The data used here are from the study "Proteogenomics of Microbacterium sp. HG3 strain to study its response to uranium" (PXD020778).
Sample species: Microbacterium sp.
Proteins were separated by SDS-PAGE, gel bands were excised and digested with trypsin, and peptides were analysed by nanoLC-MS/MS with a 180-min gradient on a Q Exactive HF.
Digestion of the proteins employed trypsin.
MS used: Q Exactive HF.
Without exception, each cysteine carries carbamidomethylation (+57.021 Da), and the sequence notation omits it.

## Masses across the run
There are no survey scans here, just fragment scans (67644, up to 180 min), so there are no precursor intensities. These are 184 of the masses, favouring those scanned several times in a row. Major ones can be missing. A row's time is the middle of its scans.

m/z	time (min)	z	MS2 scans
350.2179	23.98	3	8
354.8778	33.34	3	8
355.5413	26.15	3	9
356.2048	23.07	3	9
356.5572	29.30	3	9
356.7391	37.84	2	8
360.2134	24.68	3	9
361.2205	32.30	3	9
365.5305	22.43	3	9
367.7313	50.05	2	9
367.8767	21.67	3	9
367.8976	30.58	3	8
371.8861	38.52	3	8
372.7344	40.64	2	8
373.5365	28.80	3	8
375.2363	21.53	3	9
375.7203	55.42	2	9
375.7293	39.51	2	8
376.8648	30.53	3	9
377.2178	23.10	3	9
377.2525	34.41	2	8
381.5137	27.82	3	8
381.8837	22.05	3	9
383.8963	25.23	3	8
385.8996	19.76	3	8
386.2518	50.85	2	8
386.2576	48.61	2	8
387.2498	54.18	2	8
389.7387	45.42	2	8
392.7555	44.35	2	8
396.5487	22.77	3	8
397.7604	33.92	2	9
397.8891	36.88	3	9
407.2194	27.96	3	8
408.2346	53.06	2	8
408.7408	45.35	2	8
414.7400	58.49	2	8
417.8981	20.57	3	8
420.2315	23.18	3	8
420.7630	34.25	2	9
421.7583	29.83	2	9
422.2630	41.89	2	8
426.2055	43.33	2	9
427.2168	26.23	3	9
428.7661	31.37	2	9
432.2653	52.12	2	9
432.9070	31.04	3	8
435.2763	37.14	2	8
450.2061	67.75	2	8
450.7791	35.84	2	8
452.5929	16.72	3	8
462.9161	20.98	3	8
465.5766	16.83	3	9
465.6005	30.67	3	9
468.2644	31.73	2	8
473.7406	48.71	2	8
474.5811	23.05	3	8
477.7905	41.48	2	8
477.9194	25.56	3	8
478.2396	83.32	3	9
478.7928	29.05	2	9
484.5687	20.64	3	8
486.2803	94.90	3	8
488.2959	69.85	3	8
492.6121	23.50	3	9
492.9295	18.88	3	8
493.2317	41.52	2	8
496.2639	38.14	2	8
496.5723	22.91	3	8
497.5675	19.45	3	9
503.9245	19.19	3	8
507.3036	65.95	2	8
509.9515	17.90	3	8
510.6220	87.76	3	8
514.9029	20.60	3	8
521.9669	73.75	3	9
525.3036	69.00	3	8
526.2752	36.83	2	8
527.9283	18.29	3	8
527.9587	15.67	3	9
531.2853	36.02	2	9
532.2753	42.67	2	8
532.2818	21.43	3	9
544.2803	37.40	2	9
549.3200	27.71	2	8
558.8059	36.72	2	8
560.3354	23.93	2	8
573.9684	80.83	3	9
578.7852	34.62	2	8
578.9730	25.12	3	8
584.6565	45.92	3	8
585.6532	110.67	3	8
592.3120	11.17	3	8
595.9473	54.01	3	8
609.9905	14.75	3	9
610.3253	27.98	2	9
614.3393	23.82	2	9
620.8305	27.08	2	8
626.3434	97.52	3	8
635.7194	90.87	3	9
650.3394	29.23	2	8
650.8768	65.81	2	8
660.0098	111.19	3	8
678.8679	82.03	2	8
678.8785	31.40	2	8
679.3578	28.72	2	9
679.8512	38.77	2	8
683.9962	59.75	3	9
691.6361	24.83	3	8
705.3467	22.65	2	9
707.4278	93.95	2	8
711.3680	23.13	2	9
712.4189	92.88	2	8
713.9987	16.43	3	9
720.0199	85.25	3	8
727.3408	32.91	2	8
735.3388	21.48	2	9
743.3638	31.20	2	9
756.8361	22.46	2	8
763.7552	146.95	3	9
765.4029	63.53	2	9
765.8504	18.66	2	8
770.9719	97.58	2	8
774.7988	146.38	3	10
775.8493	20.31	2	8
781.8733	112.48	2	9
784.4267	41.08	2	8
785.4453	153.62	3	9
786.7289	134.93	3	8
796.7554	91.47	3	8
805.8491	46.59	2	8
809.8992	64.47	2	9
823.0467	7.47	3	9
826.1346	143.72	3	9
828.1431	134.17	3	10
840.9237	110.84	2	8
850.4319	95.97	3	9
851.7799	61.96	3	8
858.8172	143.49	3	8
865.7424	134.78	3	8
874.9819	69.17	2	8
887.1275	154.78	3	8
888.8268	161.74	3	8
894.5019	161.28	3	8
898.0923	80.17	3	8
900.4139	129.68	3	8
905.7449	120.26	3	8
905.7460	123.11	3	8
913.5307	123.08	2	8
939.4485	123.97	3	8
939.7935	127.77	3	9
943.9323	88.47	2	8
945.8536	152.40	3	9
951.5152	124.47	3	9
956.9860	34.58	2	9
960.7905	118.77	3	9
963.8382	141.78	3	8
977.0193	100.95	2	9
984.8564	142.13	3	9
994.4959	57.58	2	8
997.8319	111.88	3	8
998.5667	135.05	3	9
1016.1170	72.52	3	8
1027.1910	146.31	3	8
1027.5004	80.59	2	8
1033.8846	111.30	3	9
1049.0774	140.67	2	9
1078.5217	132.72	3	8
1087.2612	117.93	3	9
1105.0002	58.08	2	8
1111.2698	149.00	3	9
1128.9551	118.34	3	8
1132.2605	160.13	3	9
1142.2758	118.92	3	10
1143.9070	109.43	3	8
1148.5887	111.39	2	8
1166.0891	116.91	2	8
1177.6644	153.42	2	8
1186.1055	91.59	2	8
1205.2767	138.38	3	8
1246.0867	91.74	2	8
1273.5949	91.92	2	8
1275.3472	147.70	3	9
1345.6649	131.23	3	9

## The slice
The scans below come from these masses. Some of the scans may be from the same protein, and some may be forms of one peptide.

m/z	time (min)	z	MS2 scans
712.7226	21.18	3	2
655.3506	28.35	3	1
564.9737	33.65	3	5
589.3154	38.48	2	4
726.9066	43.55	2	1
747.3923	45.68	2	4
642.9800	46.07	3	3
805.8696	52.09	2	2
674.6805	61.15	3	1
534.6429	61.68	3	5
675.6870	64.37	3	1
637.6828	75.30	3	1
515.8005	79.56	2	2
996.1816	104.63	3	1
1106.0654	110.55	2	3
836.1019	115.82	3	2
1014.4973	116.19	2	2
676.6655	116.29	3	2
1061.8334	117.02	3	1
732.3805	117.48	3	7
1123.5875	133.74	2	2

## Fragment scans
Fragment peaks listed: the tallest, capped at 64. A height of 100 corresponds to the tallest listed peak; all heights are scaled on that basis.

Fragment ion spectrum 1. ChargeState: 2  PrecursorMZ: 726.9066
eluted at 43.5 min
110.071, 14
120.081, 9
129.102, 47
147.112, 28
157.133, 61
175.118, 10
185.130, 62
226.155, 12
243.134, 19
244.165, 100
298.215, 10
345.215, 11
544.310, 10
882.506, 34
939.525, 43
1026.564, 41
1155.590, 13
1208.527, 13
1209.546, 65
Peaks accounted for: 147.11: y1 +K | 244.17: y2 +P | 345.22: y3 +T | 544.31: y5 +AQ | 882.51: y8 +PLQ | 939.53: y9 +G | 1026.56: y10 +S | 1155.59: y11 +E | 185.13: b2 +AI | 298.22: b3 +I | 129.10: y1-H2O | 226.16: y2-H2O | 157.13: a2 | 243.13: internal IE
Hits:
1. AIIESGPLQAQTPK 99%

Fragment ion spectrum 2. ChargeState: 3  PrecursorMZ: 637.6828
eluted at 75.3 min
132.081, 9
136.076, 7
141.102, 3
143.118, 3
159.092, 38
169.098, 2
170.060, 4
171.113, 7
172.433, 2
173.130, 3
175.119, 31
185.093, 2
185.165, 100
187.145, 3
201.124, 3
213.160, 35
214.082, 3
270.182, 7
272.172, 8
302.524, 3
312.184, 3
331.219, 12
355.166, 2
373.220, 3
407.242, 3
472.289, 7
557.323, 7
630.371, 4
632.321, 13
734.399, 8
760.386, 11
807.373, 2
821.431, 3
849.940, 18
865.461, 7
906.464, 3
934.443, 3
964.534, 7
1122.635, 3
Peaks accounted for: 175.12: y1 +R | 331.22: y2 +R | 630.37: y5 +AVE | 557.32: y9 2+ | 734.40: y13 2+ | 821.43: y15 2+ +SS | 849.94: y16 2+ +G | 213.16: b2 +VL | 270.18: b3 +G | 185.17: a2 | 141.10: internal PA-CO | 143.12: internal LG-CO | 169.10: internal PA | 171.11: internal LG | 185.09: internal SP
Hits:
1. VLGSSPAADQLIEAVERR 90%

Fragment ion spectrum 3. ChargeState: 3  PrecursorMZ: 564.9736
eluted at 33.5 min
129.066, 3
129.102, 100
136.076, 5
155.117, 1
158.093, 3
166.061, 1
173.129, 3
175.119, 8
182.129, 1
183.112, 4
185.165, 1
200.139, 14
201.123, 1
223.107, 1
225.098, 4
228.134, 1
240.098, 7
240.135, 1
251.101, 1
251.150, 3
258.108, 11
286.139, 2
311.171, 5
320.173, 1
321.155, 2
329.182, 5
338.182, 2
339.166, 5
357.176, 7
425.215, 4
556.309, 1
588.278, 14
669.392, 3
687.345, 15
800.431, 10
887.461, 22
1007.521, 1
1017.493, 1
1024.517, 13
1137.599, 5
Peaks accounted for: 175.12: y1 +R | 338.18: y2 +Y | 425.22: y3 +S | 588.28: y4 +Y | 687.35: y5 +V | 800.43: y6 +L | 887.46: y7 +S | 1024.52: y8 +H | 1137.60: y9 +I | 200.14: b2 +AK | 329.18: b3 +E | 556.31: b5 +QV | 669.39: b6 +I | 158.09: y1-NH3 | 320.17: y2-H2O | 321.16: y2-NH3 | 182.13: b2-H2O | 183.11: b2-NH3 | 311.17: b3-H2O | 173.13: internal SL-CO | 201.12: internal SL | 223.11: internal YS-CO | 225.10: internal HS | 228.13: internal QV | 240.10: internal EQ-H2O | 251.10: internal YS | 251.15: internal IH | 258.11: internal EQ | 339.17: internal EQV-H2O | 357.18: internal EQV | 136.08: imm(Y)
Hits:
1. AKEQVIHSLVYSYR 99%

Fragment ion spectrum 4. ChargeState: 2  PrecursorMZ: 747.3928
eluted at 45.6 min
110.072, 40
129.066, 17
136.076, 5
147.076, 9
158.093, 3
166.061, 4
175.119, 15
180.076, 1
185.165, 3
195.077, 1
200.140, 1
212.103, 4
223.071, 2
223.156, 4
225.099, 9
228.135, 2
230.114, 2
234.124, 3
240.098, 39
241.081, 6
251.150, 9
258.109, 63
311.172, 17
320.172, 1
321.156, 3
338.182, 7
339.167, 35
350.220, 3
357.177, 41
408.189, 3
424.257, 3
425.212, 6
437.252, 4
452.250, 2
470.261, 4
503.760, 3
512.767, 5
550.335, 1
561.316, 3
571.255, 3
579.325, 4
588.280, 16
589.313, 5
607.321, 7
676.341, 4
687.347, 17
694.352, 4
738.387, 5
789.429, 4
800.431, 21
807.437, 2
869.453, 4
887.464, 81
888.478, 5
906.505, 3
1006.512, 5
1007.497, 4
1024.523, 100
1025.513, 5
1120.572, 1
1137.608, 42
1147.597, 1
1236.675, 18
Against scan 3, this peptide measures about 199.13 Da lighter. The peaks in common include that scan's y2, y3, y4, y5, y6, y7, y8 and y9. Shifted by that mass: scan 3's b5 to 357.18 (b3 here), b6 to 470.26 (b4 here).
Peaks accounted for: 175.12: y1 +R | 338.18: y2 +Y | 425.21: y3 +S | 588.28: y4 +Y | 687.35: y5 +V | 800.43: y6 +L | 887.46: y7 +S | 1024.52: y8 +H | 512.77: y8 2+ | 1137.61: y9 +I | 1236.68: y10 +V | 258.11: b2 +EQ | 357.18: b3 +V | 470.26: b4 +I | 607.32: b5 +H | 694.35: b6 +S | 807.44: b7 +L | 906.51: b8 +V | 158.09: y1-NH3 | 320.17: y2-H2O | 321.16: y2-NH3 | 408.19: y3-NH3 | 571.26: y4-NH3 | 869.45: y7-H2O | 1006.51: y8-H2O | 1007.50: y8-NH3 | 503.76: y8-H2O 2+ | 1120.57: y9-NH3 | 240.10: b2-H2O | 241.08: b2-NH3 | 339.17: b3-H2O | 452.25: b4-H2O | 589.31: b5-H2O | 676.34: b6-H2O | 789.43: b7-H2O | 230.11: a2 | 579.33: a5 | 738.39: precursor-H2O 2+ | 200.14: internal QV-CO | 223.16: internal IH-CO | 225.10: internal HS | 228.14: internal QV | 251.15: internal IH | 350.22: internal VIH | 437.25: internal VIHS | 110.07: imm(H) | 136.08: imm(Y)
Hits:
1. EQVIHSLVYSYR 99%

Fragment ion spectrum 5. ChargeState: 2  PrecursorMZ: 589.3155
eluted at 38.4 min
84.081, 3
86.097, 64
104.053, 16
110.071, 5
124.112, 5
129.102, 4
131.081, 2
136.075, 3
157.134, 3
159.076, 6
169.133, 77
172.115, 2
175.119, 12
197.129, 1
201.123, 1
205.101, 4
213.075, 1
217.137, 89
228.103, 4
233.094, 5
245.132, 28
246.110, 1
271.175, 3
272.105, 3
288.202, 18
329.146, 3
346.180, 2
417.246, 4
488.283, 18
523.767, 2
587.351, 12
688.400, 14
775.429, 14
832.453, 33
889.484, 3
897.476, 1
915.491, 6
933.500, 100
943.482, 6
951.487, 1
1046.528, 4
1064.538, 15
Peaks accounted for: 175.12: y1 +R | 288.20: y2 +L | 417.25: y3 +E | 488.28: y4 +A | 587.35: y5 +V | 688.40: y6 +T | 775.43: y7 +S | 832.45: y8 +G | 933.50: y9 +T | 1064.54: y10 +M | 245.13: b2 +IM | 346.18: b3 +T | 271.18: y2-NH3 | 915.49: y9-H2O | 1046.53: y10-H2O | 523.77: y10-H2O 2+ | 217.14: a2 | 131.08: internal TG-CO | 159.08: internal TG | 201.12: internal TV | 205.10: internal MT-CO | 233.09: internal MT | 246.11: internal TGS | 86.10: imm(L/I) | 104.05: imm(M)
Hits:
1. IMTGSTVAELR 99%

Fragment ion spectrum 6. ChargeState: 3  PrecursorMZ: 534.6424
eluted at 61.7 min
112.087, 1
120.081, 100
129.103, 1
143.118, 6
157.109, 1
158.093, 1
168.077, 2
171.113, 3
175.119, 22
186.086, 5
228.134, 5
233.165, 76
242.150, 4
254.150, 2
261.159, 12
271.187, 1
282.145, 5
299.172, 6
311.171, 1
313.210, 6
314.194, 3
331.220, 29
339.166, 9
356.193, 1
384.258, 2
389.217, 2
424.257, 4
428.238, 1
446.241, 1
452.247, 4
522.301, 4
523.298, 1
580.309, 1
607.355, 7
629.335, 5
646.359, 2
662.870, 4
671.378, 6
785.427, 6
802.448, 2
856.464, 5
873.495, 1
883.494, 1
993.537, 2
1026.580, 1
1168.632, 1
Peaks accounted for: 175.12: y1 +R | 331.22: y2 +R | 646.36: y5 +TVD | 802.45: y7 +GV | 873.50: y8 +A | 522.30: y10 2+ +GL | 607.36: y12 2+ +GL | 671.38: y13 2+ +Q | 261.16: b2 +FI | 389.22: b3 +Q | 446.24: b4 +G | 157.11: y1-H2O | 158.09: y1-NH3 | 313.21: y2-H2O | 314.19: y2-NH3 | 428.24: y3-H2O | 629.34: y5-NH3 | 785.43: y7-NH3 | 856.46: y8-NH3 | 1026.58: y10-NH3 | 662.87: y13-NH3 2+ | 233.17: a2 | 143.12: internal GL-CO | 171.11: internal GL | 186.09: internal QG | 228.13: internal GLG | 242.15: internal IQ | 299.17: internal IQG | 356.19: internal QGLG | 112.09: imm(R-NH3) | 120.08: imm(F)
Hits:
1. FIQGLGLAGVTVDRR 99%

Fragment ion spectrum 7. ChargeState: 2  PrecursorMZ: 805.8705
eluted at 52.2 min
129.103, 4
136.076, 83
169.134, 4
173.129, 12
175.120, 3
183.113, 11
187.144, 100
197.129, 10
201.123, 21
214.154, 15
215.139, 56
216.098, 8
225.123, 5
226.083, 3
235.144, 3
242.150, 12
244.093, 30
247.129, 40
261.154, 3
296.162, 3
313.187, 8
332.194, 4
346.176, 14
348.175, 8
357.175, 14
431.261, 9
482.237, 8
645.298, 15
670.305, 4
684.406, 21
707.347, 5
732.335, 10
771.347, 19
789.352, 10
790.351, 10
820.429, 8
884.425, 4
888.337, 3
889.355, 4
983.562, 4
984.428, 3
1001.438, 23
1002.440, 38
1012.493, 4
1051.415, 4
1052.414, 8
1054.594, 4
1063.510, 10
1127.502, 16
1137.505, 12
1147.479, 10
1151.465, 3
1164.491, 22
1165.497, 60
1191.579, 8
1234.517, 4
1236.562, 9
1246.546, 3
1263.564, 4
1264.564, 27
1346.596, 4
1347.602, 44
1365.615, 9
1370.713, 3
Peaks accounted for: 247.13: y2 +ID | 348.18: y3 +T | 201.12: b2 +LS | 482.24: b5 +SGH | 645.30: b6 +Y | 732.34: b7 +S | 789.35: b8 +G | 1001.44: b10 +PD | 1164.49: b11 +Y | 1263.56: b12 +V | 183.11: b2-H2O | 771.35: b8-H2O | 1346.60: b13-H2O | 173.13: a2 | 136.08: imm(Y)
Hits:
1. LSSGHYSGPDYVTID 99%
Further peaks fit a co-eluting peptide: QIAMNAGLEPGVVANK [z=2] - 242.15: b2 | 261.15: y2 | 313.19: b3 | 332.19: y3 | 431.26: y4 | 684.41: y7 | 1054.59: y11 | 1370.71: y14

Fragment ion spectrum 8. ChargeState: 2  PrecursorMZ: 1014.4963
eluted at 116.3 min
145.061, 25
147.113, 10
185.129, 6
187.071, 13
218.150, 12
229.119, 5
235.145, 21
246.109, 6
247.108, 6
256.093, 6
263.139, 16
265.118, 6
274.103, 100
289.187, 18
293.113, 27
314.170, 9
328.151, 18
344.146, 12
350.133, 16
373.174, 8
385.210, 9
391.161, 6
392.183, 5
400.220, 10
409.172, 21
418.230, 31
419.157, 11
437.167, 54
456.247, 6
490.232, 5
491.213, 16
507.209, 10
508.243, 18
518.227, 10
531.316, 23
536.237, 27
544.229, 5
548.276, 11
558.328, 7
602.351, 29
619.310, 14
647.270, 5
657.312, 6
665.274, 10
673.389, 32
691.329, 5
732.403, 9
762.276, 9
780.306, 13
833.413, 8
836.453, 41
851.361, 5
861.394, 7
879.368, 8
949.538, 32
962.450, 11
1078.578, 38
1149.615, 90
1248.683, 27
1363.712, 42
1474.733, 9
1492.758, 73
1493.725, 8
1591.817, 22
Peaks accounted for: 147.11: y1 +K | 218.15: y2 +A | 289.19: y3 +A | 418.23: y4 +E | 531.32: y5 +I | 602.35: y6 +A | 673.39: y7 +A | 836.45: y8 +Y | 949.54: y9 +L | 1078.58: y10 +E | 1149.62: y11 +A | 1248.68: y12 +V | 1363.71: y13 +D | 1492.76: y14 +E | 1591.82: y15 +V | 145.06: b2 +SG | 274.10: b3 +E | 437.17: b4 +Y | 536.24: b5 +V | 665.27: b6 +E | 780.31: b7 +D | 879.37: b8 +V | 400.22: y4-H2O | 1474.73: y14-H2O | 256.09: b3-H2O | 419.16: b4-H2O | 518.23: b5-H2O | 647.27: b6-H2O | 246.11: a3 | 409.17: a4 | 508.24: a5 | 185.13: internal AI | 187.07: internal GE | 229.12: internal VE | 235.15: internal YV-CO | 263.14: internal YV | 265.12: internal EY-CO | 293.11: internal EY | 314.17: internal AEL | 344.15: internal VED | 350.13: internal GEY | 385.21: internal AAIE | 392.18: internal EYV | 507.21: internal YVED
Hits:
1. SGEYVEDVAELYAAIEAAK 99%

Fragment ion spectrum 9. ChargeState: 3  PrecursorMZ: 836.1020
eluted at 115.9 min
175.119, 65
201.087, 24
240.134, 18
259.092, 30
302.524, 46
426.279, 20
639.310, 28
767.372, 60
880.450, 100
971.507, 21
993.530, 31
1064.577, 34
Peaks accounted for: 175.12: y1 +R | 639.31: y5 | 767.37: y6 +Q | 880.45: y7 +L | 993.53: y8 +L | 1064.58: y9 +A | 201.09: internal AE | 259.09: internal EE
Hits:
1. RPFIATIDGAEEAAALLQSYVDR 90%

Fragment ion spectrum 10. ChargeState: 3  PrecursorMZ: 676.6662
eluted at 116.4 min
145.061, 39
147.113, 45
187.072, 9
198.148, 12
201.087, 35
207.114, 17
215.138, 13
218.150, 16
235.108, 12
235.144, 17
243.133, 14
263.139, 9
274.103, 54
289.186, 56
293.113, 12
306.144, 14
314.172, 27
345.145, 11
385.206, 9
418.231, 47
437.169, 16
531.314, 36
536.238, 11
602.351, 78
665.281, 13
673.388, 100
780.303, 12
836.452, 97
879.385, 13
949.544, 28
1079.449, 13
The same neutral mass as scan 8, in a different charge state and at about the same time. The peaks in common include that scan's y2, y3, y4, y5, y6, y7, y8 and y9.
Peaks accounted for: 147.11: y1 +K | 218.15: y2 +A | 289.19: y3 +A | 418.23: y4 +E | 531.31: y5 +I | 602.35: y6 +A | 673.39: y7 +A | 836.45: y8 +Y | 949.54: y9 +L | 145.06: b2 +SG | 274.10: b3 +E | 437.17: b4 +Y | 536.24: b5 +V | 665.28: b6 +E | 780.30: b7 +D | 879.39: b8 +V | 1079.45: b10 +AE | 187.07: internal GE | 201.09: internal AE | 207.11: internal YA-CO | 215.14: internal EL-CO | 235.11: internal YA | 235.14: internal YV-CO | 243.13: internal EL | 263.14: internal YV | 293.11: internal EY | 306.14: internal YAA | 314.17: internal AEL | 385.21: internal AAIE
Hits:
1. SGEYVEDVAELYAAIEAAK 99%

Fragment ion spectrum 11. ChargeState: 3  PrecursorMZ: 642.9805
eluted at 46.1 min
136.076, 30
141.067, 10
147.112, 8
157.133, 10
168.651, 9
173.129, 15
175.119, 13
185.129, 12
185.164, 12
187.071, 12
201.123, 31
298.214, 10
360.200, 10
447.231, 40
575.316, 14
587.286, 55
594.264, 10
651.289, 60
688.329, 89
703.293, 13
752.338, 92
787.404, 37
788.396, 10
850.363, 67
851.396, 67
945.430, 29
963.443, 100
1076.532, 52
Peaks accounted for: 175.12: y1 +R | 360.20: y4 +GAG | 447.23: y5 +S | 594.26: y6 +M[Oxidation] | 651.29: y7 +G | 752.34: y8 +T | 851.40: y9 +V | 703.29: b7 | 850.36: b8 +F | 963.44: b9 +L | 1076.53: b10 +I | 787.40: y9-CH4SO | 945.43: b9-H2O | 173.13: internal VT-CO | 187.07: internal GE | 201.12: internal VT
Hits:
1. SDGEKGEFLIVTGM[Oxidation]SGAGR 99%

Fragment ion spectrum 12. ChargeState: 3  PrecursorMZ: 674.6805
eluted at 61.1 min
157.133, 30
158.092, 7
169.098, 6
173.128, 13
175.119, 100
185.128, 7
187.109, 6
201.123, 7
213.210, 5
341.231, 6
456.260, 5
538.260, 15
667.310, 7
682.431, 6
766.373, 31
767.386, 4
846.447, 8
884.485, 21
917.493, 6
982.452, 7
Peaks accounted for: 175.12: y1 +R | 538.26: y4 +FTD | 667.31: y5 +E | 766.37: y6 +V | 982.45: y8 +TD | 185.13: b2 +AL | 341.23: b3 +R | 456.26: b4 +D | 682.43: b6 +LL | 884.49: b8 +SD | 158.09: y1-NH3 | 157.13: a2 | 173.13: internal LS-CO | 201.12: internal LS
Hits:
1. ALRDLLSDRTDVEFTDR 99%

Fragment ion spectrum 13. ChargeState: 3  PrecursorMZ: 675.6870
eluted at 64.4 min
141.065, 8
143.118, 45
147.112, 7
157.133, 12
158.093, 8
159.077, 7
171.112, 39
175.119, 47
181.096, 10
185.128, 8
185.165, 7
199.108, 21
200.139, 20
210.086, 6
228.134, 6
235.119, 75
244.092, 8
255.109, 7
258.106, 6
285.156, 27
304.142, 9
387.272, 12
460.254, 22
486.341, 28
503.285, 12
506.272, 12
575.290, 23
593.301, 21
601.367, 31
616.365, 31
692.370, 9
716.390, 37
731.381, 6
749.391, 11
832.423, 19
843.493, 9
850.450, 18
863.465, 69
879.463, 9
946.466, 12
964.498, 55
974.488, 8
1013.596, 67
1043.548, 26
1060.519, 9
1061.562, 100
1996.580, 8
Peaks accounted for: 175.12: y1 +R | 387.27: y3 +LV | 486.34: y4 +V | 601.37: y5 +D | 716.39: y6 +D | 863.47: y7 +F | 1061.56: y9 +PT | 235.12: b2 +HP | 506.27: b5 +SAI | 593.30: b6 +S | 692.37: b7 +V | 749.39: b8 +G | 850.45: b9 +T | 964.50: b10 +N | 158.09: y1-NH3 | 304.14: b3-H2O | 575.29: b6-H2O | 731.38: b8-H2O | 832.42: b9-H2O | 946.47: b10-H2O | 141.07: internal SA-H2O | 157.13: internal AI-CO | 159.08: internal SA | 171.11: internal PT-CO | 181.10: internal PT-H2O | 185.13: internal AI | 199.11: internal PT
Hits:
1. HPSAISVGTNPTFDDVLVR 99%

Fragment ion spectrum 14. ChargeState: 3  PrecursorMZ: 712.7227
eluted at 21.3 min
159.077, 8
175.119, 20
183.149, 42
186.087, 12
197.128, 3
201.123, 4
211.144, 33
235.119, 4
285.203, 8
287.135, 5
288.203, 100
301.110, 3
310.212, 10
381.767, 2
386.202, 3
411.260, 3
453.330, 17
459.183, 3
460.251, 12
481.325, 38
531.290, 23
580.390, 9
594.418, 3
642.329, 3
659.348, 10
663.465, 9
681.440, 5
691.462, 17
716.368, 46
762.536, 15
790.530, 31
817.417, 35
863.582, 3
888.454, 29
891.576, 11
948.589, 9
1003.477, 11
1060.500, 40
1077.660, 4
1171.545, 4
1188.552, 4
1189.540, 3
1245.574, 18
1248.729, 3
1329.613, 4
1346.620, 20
Peaks accounted for: 175.12: y1 +R | 288.20: y2 +L | 460.25: y4 +GD | 531.29: y5 +A | 659.35: y6 +Q | 716.37: y7 +G | 817.42: y8 +T | 888.45: y9 +A | 1003.48: y10 +D | 1060.50: y11 +G | 1188.55: y12 +Q | 1245.57: y13 +G | 1346.62: y14 +T | 285.20: b2 +RK | 481.33: b4 +PV | 691.46: b6 +PI | 790.53: b7 +V | 891.58: b8 +T | 948.59: b9 +G | 386.20: y3-NH3 | 1171.55: y12-NH3 | 1329.61: y14-NH3 | 453.33: a4 | 663.47: a6 | 762.54: a7 | 863.58: a8 | 159.08: internal TG | 183.15: internal PI-CO | 186.09: internal GQ | 197.13: internal PV | 201.12: internal VT | 211.14: internal PI | 287.14: internal TGQ | 310.21: internal VPI | 411.26: internal PIVT
Hits:
1. RKPVPIVTGQGDATGQAGDLR 99%

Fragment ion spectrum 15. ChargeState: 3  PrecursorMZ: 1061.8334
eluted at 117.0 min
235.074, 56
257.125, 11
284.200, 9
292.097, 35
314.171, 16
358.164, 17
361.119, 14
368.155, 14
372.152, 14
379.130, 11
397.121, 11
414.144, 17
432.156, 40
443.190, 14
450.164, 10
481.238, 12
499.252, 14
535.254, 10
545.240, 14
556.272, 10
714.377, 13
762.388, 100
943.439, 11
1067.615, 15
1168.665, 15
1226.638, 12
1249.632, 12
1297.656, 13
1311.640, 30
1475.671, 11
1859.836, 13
Peaks accounted for: 762.39: y7 | 235.07: b2 +SM[Oxidation] | 292.10: b3 +G | 379.13: b4 +S | 450.16: b5 +A | 361.12: b4-H2O | 432.16: b5-H2O | 499.25: b6-CH4SO | 545.24: b6-H2O | 556.27: b7-CH4SO
Hits:
1. SM[Oxidation]GSALGTDDGWQTVWSLLERDPASNAFR 60%

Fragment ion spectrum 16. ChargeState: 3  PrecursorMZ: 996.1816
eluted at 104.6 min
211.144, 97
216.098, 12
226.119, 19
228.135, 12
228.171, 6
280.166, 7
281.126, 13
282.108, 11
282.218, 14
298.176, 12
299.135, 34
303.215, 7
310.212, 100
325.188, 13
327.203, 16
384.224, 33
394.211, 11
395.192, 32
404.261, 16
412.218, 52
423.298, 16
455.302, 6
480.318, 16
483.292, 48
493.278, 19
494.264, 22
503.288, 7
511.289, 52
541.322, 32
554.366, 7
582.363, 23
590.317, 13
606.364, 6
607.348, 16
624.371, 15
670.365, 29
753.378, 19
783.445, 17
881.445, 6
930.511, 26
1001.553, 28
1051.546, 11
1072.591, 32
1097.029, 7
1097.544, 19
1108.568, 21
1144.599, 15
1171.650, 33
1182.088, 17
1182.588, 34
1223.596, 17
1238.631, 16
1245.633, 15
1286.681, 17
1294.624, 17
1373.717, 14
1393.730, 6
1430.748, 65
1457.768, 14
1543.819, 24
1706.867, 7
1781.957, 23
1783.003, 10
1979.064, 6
Peaks accounted for: 303.22: y2 +RK | 404.26: y3 +T | 541.32: y4 +H | 670.37: y5 +E | 783.45: y6 +I | 930.51: y7 +F | 1001.55: y8 +A | 1072.59: y9 +A | 1171.65: y10 +V | 1286.68: y11 +D | 1373.72: y12 +S | 1430.75: y13 +G | 1543.82: y14 +L | 1706.87: y15 +Y | 1097.03: y20 2+ | 1182.09: y22 2+ +GL | 1238.63: y23 2+ +I | 299.14: b3 +NSP | 412.22: b4 +L | 511.29: b5 +V | 624.37: b6 +I | 281.13: b3-H2O | 282.11: b3-NH3 | 394.21: b4-H2O | 395.19: b4-NH3 | 493.28: b5-H2O | 494.26: b5-NH3 | 606.36: b6-H2O | 607.35: b6-NH3 | 384.22: a4 | 483.29: a5 | 211.14: internal PL | 228.14: internal GLG | 280.17: internal SPL-H2O | 298.18: internal SPL | 310.21: internal PLV | 423.30: internal PLVI | 480.32: internal PLVIG | 1182.59: y22 2+ 13C
Hits:
1. NSPLVIGLGEGENYLGSDVAAFIEHTRK 99%

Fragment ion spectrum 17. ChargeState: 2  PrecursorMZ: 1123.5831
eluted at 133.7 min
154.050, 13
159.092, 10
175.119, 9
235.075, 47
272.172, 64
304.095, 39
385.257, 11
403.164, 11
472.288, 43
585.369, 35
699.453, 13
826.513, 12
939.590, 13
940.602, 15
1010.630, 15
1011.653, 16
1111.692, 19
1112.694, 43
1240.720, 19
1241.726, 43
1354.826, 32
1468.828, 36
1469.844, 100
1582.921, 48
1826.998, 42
Peaks accounted for: 175.12: y1 +R | 272.17: y2 +P | 385.26: y3 +L | 472.29: y4 +S | 585.37: y5 +L | 826.51: y7 +QL | 939.59: y8 +L | 1010.63: y9 +A | 1111.69: y10 +T | 1240.72: y11 +E | 1468.83: y13 +DL | 235.08: b2 +SM[Oxidation] | 304.10: b3-H2O | 403.16: b4-H2O
Hits:
1. SM[Oxidation]SVDEIDLETALQLLSLPR 99%

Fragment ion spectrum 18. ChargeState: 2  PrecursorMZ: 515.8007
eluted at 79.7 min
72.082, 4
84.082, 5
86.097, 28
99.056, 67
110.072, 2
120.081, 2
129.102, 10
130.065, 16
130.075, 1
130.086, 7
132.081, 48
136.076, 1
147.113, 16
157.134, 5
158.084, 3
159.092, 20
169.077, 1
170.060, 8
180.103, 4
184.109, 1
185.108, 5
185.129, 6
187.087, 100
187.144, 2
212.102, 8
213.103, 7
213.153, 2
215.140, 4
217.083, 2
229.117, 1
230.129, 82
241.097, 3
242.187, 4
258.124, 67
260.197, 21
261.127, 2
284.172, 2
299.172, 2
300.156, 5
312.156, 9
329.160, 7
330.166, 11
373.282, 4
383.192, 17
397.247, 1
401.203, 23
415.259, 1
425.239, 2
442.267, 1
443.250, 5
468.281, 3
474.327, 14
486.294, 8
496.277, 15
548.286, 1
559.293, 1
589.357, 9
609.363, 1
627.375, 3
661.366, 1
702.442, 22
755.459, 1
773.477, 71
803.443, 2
Peaks accounted for: 147.11: y1 +K | 260.20: y2 +I | 373.28: y3 +I | 474.33: y4 +T | 589.36: y5 +D | 702.44: y6 +L | 773.48: y7 +A | 258.12: b2 +AW | 329.16: b3 +A | 129.10: y1-H2O | 130.09: y1-NH3 | 242.19: y2-H2O | 755.46: y7-H2O | 230.13: a2 | 157.13: internal AL-CO | 185.13: internal AL | 187.14: internal TI-CO | 215.14: internal TI | 217.08: internal DT | 229.12: internal LD | 300.16: internal ALD | 312.16: internal LDT-H2O | 330.17: internal LDT | 401.20: internal ALDT | 443.25: internal LDTI | 84.08: imm(K-NH3) | 86.10: imm(L/I) | 159.09: imm(W)
Hits:
1. AWALDTIIK 99%
Further peaks fit a co-eluting peptide: LM[Oxidation]LANLAAALYTHK [z=3] - 261.13: b2 | 284.17: y2 | 548.29: y4 | 559.29: b5 | 661.37: y5 | 803.44: y7

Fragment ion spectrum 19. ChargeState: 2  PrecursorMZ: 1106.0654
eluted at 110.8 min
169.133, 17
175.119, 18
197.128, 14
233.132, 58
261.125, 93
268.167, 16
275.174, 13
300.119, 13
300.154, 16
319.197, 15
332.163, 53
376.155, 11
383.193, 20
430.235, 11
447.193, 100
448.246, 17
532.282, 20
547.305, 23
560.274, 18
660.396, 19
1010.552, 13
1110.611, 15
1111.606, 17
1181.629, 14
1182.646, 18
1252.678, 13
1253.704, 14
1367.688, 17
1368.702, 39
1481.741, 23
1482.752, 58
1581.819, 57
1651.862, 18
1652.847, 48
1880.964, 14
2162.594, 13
Peaks accounted for: 319.20: y3 +TAK | 448.25: y4 +E | 547.31: y5 +V | 660.40: y6 +L | 1110.61: y10 | 1181.63: y11 +A | 1252.68: y12 +A | 1367.69: y13 +D | 1481.74: y14 +N | 1651.86: y16 +AV | 261.13: b2 +M[Oxidation]L | 332.16: b3 +A | 447.19: b4 +D | 560.27: b5 +L | 430.24: y4-H2O | 197.13: b2-CH4SO | 268.17: b3-CH4SO | 383.19: b4-CH4SO | 233.13: a2 | 532.28: a5 | 300.15: internal LAD | 1111.61: y10 13C
Hits:
1. M[Oxidation]LADLAVNDAATFTTLVETAK 99%

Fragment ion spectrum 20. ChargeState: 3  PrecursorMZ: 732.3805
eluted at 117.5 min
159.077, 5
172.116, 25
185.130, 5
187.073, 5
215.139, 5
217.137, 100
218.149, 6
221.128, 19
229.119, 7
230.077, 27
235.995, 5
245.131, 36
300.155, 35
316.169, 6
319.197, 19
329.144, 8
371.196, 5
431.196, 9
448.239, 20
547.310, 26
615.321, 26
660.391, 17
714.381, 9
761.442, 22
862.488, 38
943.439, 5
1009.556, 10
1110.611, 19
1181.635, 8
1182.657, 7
Relative to scan 19, this peptide measures about 16.00 Da lighter. Recurring here: that scan's y3, y4, y5, y6, y10 and y11. Moved by the same mass: that scan's b2 to 245.13, b3 to 316.17, b4 to 431.20.
Peaks accounted for: 218.15: y2 +AK | 319.20: y3 +T | 448.24: y4 +E | 547.31: y5 +V | 660.39: y6 +L | 761.44: y7 +T | 862.49: y8 +T | 1009.56: y9 +F | 1110.61: y10 +T | 1181.64: y11 +A | 245.13: b2 +ML | 316.17: b3 +A | 431.20: b4 +D | 615.32: b6 +LA | 714.38: b7 +V | 943.44: b9 +ND | 217.14: a2 | 159.08: internal AD-CO | 185.13: internal LA | 187.07: internal AD | 215.14: internal TL | 229.12: internal DL | 230.08: internal ND | 300.16: internal LAD | 329.14: internal VND
Hits:
1. MLADLAVNDAATFTTLVETAK 99%

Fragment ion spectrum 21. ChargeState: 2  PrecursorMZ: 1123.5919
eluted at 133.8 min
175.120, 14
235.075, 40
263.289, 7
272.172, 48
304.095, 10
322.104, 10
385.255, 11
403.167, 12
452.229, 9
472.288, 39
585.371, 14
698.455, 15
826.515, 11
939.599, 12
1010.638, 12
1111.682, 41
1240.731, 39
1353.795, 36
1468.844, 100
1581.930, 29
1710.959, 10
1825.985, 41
Same precursor as scan 17 and at about the same time. Recurring here: that scan's y4, y5, y7, y8, y9, y10, y11 and y13.
Peaks accounted for: 175.12: y1 +R | 272.17: y2 +P | 385.26: y3 +L | 472.29: y4 +S | 585.37: y5 +L | 698.46: y6 +L | 826.52: y7 +Q | 939.60: y8 +L | 1010.64: y9 +A | 1111.68: y10 +T | 1240.73: y11 +E | 1353.80: y12 +L | 1468.84: y13 +D | 1581.93: y14 +I | 1710.96: y15 +E | 1825.99: y16 +D | 235.08: b2 +SM[Oxidation] | 322.10: b3 +S | 304.10: b3-H2O | 403.17: b4-H2O
Hits:
1. SM[Oxidation]SVDEIDLETALQLLSLPR 90%

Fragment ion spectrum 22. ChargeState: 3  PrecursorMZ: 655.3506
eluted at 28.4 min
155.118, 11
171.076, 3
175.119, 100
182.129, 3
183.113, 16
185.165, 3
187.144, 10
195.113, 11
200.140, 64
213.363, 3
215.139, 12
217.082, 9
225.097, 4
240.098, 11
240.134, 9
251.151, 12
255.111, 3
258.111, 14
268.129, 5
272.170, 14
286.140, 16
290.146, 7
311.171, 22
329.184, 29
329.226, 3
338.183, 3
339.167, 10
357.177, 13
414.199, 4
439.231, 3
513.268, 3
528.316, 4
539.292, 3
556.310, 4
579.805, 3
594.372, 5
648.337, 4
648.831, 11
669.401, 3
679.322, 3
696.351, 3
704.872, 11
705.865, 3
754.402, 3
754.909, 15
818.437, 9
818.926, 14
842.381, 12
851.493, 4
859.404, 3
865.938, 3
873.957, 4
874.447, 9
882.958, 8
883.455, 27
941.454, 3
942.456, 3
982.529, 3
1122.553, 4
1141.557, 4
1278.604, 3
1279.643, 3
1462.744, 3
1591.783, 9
Relative to scan 3, this peptide measures about 271.13 Da heavier. Shared peaks include that scan's b2, b3, b5, b6 and y1. Moved by the same mass: that scan's y3 to 696.35 (y5 here), y4 to 859.40 (y6 here).
Peaks accounted for: 175.12: y1 +R | 290.15: y2 +D | 696.35: y5 +SYR | 859.40: y6 +Y | 579.81: y9 2+ +SLV | 648.34: y10 2+ +H | 704.87: y11 2+ +I | 754.40: y12 2+ +V | 818.44: y13 2+ +Q | 882.96: y14 2+ +E | 200.14: b2 +AK | 329.18: b3 +E | 556.31: b5 +QV | 669.40: b6 +I | 679.32: y5-NH3 | 842.38: y6-NH3 | 941.45: y7-NH3 | 1141.56: y9-NH3 | 873.96: y14-H2O 2+ | 874.45: y14-NH3 2+ | 182.13: b2-H2O | 183.11: b2-NH3 | 311.17: b3-H2O | 439.23: b4-H2O | 539.29: b5-NH3 | 528.32: a5 | 982.53: precursor 2+ | 225.10: internal HS | 240.10: internal EQ-H2O | 251.15: internal IH | 258.11: internal EQ | 338.18: internal IHS | 339.17: internal EQV-H2O | 357.18: internal EQV | 942.46: y7-NH3 13C
Hits:
1. AKEQVIHSLVYSYRDR 99%

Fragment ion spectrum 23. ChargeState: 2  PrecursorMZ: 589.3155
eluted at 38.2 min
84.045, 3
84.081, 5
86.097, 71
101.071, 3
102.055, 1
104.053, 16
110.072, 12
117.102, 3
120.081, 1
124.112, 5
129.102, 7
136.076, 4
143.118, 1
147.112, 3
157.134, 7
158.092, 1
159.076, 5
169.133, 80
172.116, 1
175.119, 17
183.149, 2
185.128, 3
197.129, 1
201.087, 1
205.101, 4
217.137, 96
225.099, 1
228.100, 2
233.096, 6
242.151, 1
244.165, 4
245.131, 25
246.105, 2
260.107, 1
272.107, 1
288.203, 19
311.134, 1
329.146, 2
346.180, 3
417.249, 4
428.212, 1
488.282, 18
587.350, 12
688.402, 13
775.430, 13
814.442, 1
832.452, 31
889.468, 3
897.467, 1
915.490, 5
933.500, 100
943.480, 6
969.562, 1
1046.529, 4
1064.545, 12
Same precursor as scan 5 and at about the same time. Shared peaks include that scan's y3, y4, y5, y6, y7, y8, y9 and y10.
Peaks accounted for: 175.12: y1 +R | 288.20: y2 +L | 417.25: y3 +E | 488.28: y4 +A | 587.35: y5 +V | 688.40: y6 +T | 775.43: y7 +S | 832.45: y8 +G | 933.50: y9 +T | 1064.55: y10 +M | 245.13: b2 +IM | 346.18: b3 +T | 158.09: y1-NH3 | 814.44: y8-H2O | 915.49: y9-H2O | 1046.53: y10-H2O | 217.14: a2 | 159.08: internal TG | 201.09: internal AE | 205.10: internal MT-CO | 233.10: internal MT | 84.05: imm(E-H2O) | 86.10: imm(L/I) | 102.06: imm(E) | 104.05: imm(M)
Hits:
1. IMTGSTVAELR 99%

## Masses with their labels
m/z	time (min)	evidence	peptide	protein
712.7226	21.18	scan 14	RKPVPIVTGQGDATGQAGDLR	-
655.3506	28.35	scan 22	AKEQVIHSLVYSYRDR	rplT
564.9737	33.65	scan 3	AKEQVIHSLVYSYR	rplT
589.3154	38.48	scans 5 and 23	IMTGSTVAELR	-
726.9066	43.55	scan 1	AIIESGPLQAQTPK	-
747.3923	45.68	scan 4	EQVIHSLVYSYR	rplT
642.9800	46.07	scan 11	SDGEKGEFLIVTGM[Oxidation]SGAGR	-
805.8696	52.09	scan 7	LSSGHYSGPDYVTID	deoC
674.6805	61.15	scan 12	ALRDLLSDRTDVEFTDR	-
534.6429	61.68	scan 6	FIQGLGLAGVTVDRR	rplT
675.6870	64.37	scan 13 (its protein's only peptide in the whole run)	HPSAISVGTNPTFDDVLVR	Bifunctional riboflavin kinase/FAD synthetase (A0ACD4B212) (rests on one peptide)
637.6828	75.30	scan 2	VLGSSPAADQLIEAVERR	-
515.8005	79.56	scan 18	AWALDTIIK	deoC
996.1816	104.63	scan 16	NSPLVIGLGEGENYLGSDVAAFIEHTRK	-
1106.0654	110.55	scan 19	M[Oxidation]LADLAVNDAATFTTLVETAK	rplT
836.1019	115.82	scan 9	RPFIATIDGAEEAAALLQSYVDR	-
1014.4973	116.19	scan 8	SGEYVEDVAELYAAIEAAK	-
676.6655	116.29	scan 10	SGEYVEDVAELYAAIEAAK	-
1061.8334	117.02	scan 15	SM[Oxidation]GSALGTDDGWQTVWSLLERDPASNAFR (uncertain)	-
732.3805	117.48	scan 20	MLADLAVNDAATFTTLVETAK	rplT
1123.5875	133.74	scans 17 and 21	SM[Oxidation]SVDEIDLETALQLLSLPR	-

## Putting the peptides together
- Scans 3, 4, 6, 19, 20 and 22: 5 peptides of Large ribosomal subunit protein bL20 (rplT, A0A4Y4B6B8, Microbacterium maritypicum). These scans cover residues 35-50 and 79-114 of its 128 residues.
- Scans 7 and 18: 2 peptides of Deoxyribose-phosphate aldolase (deoC, A0ACD4BAI1, Microbacterium maritypicum). These scans cover residues 57-65 and 319-333 of its 333 residues.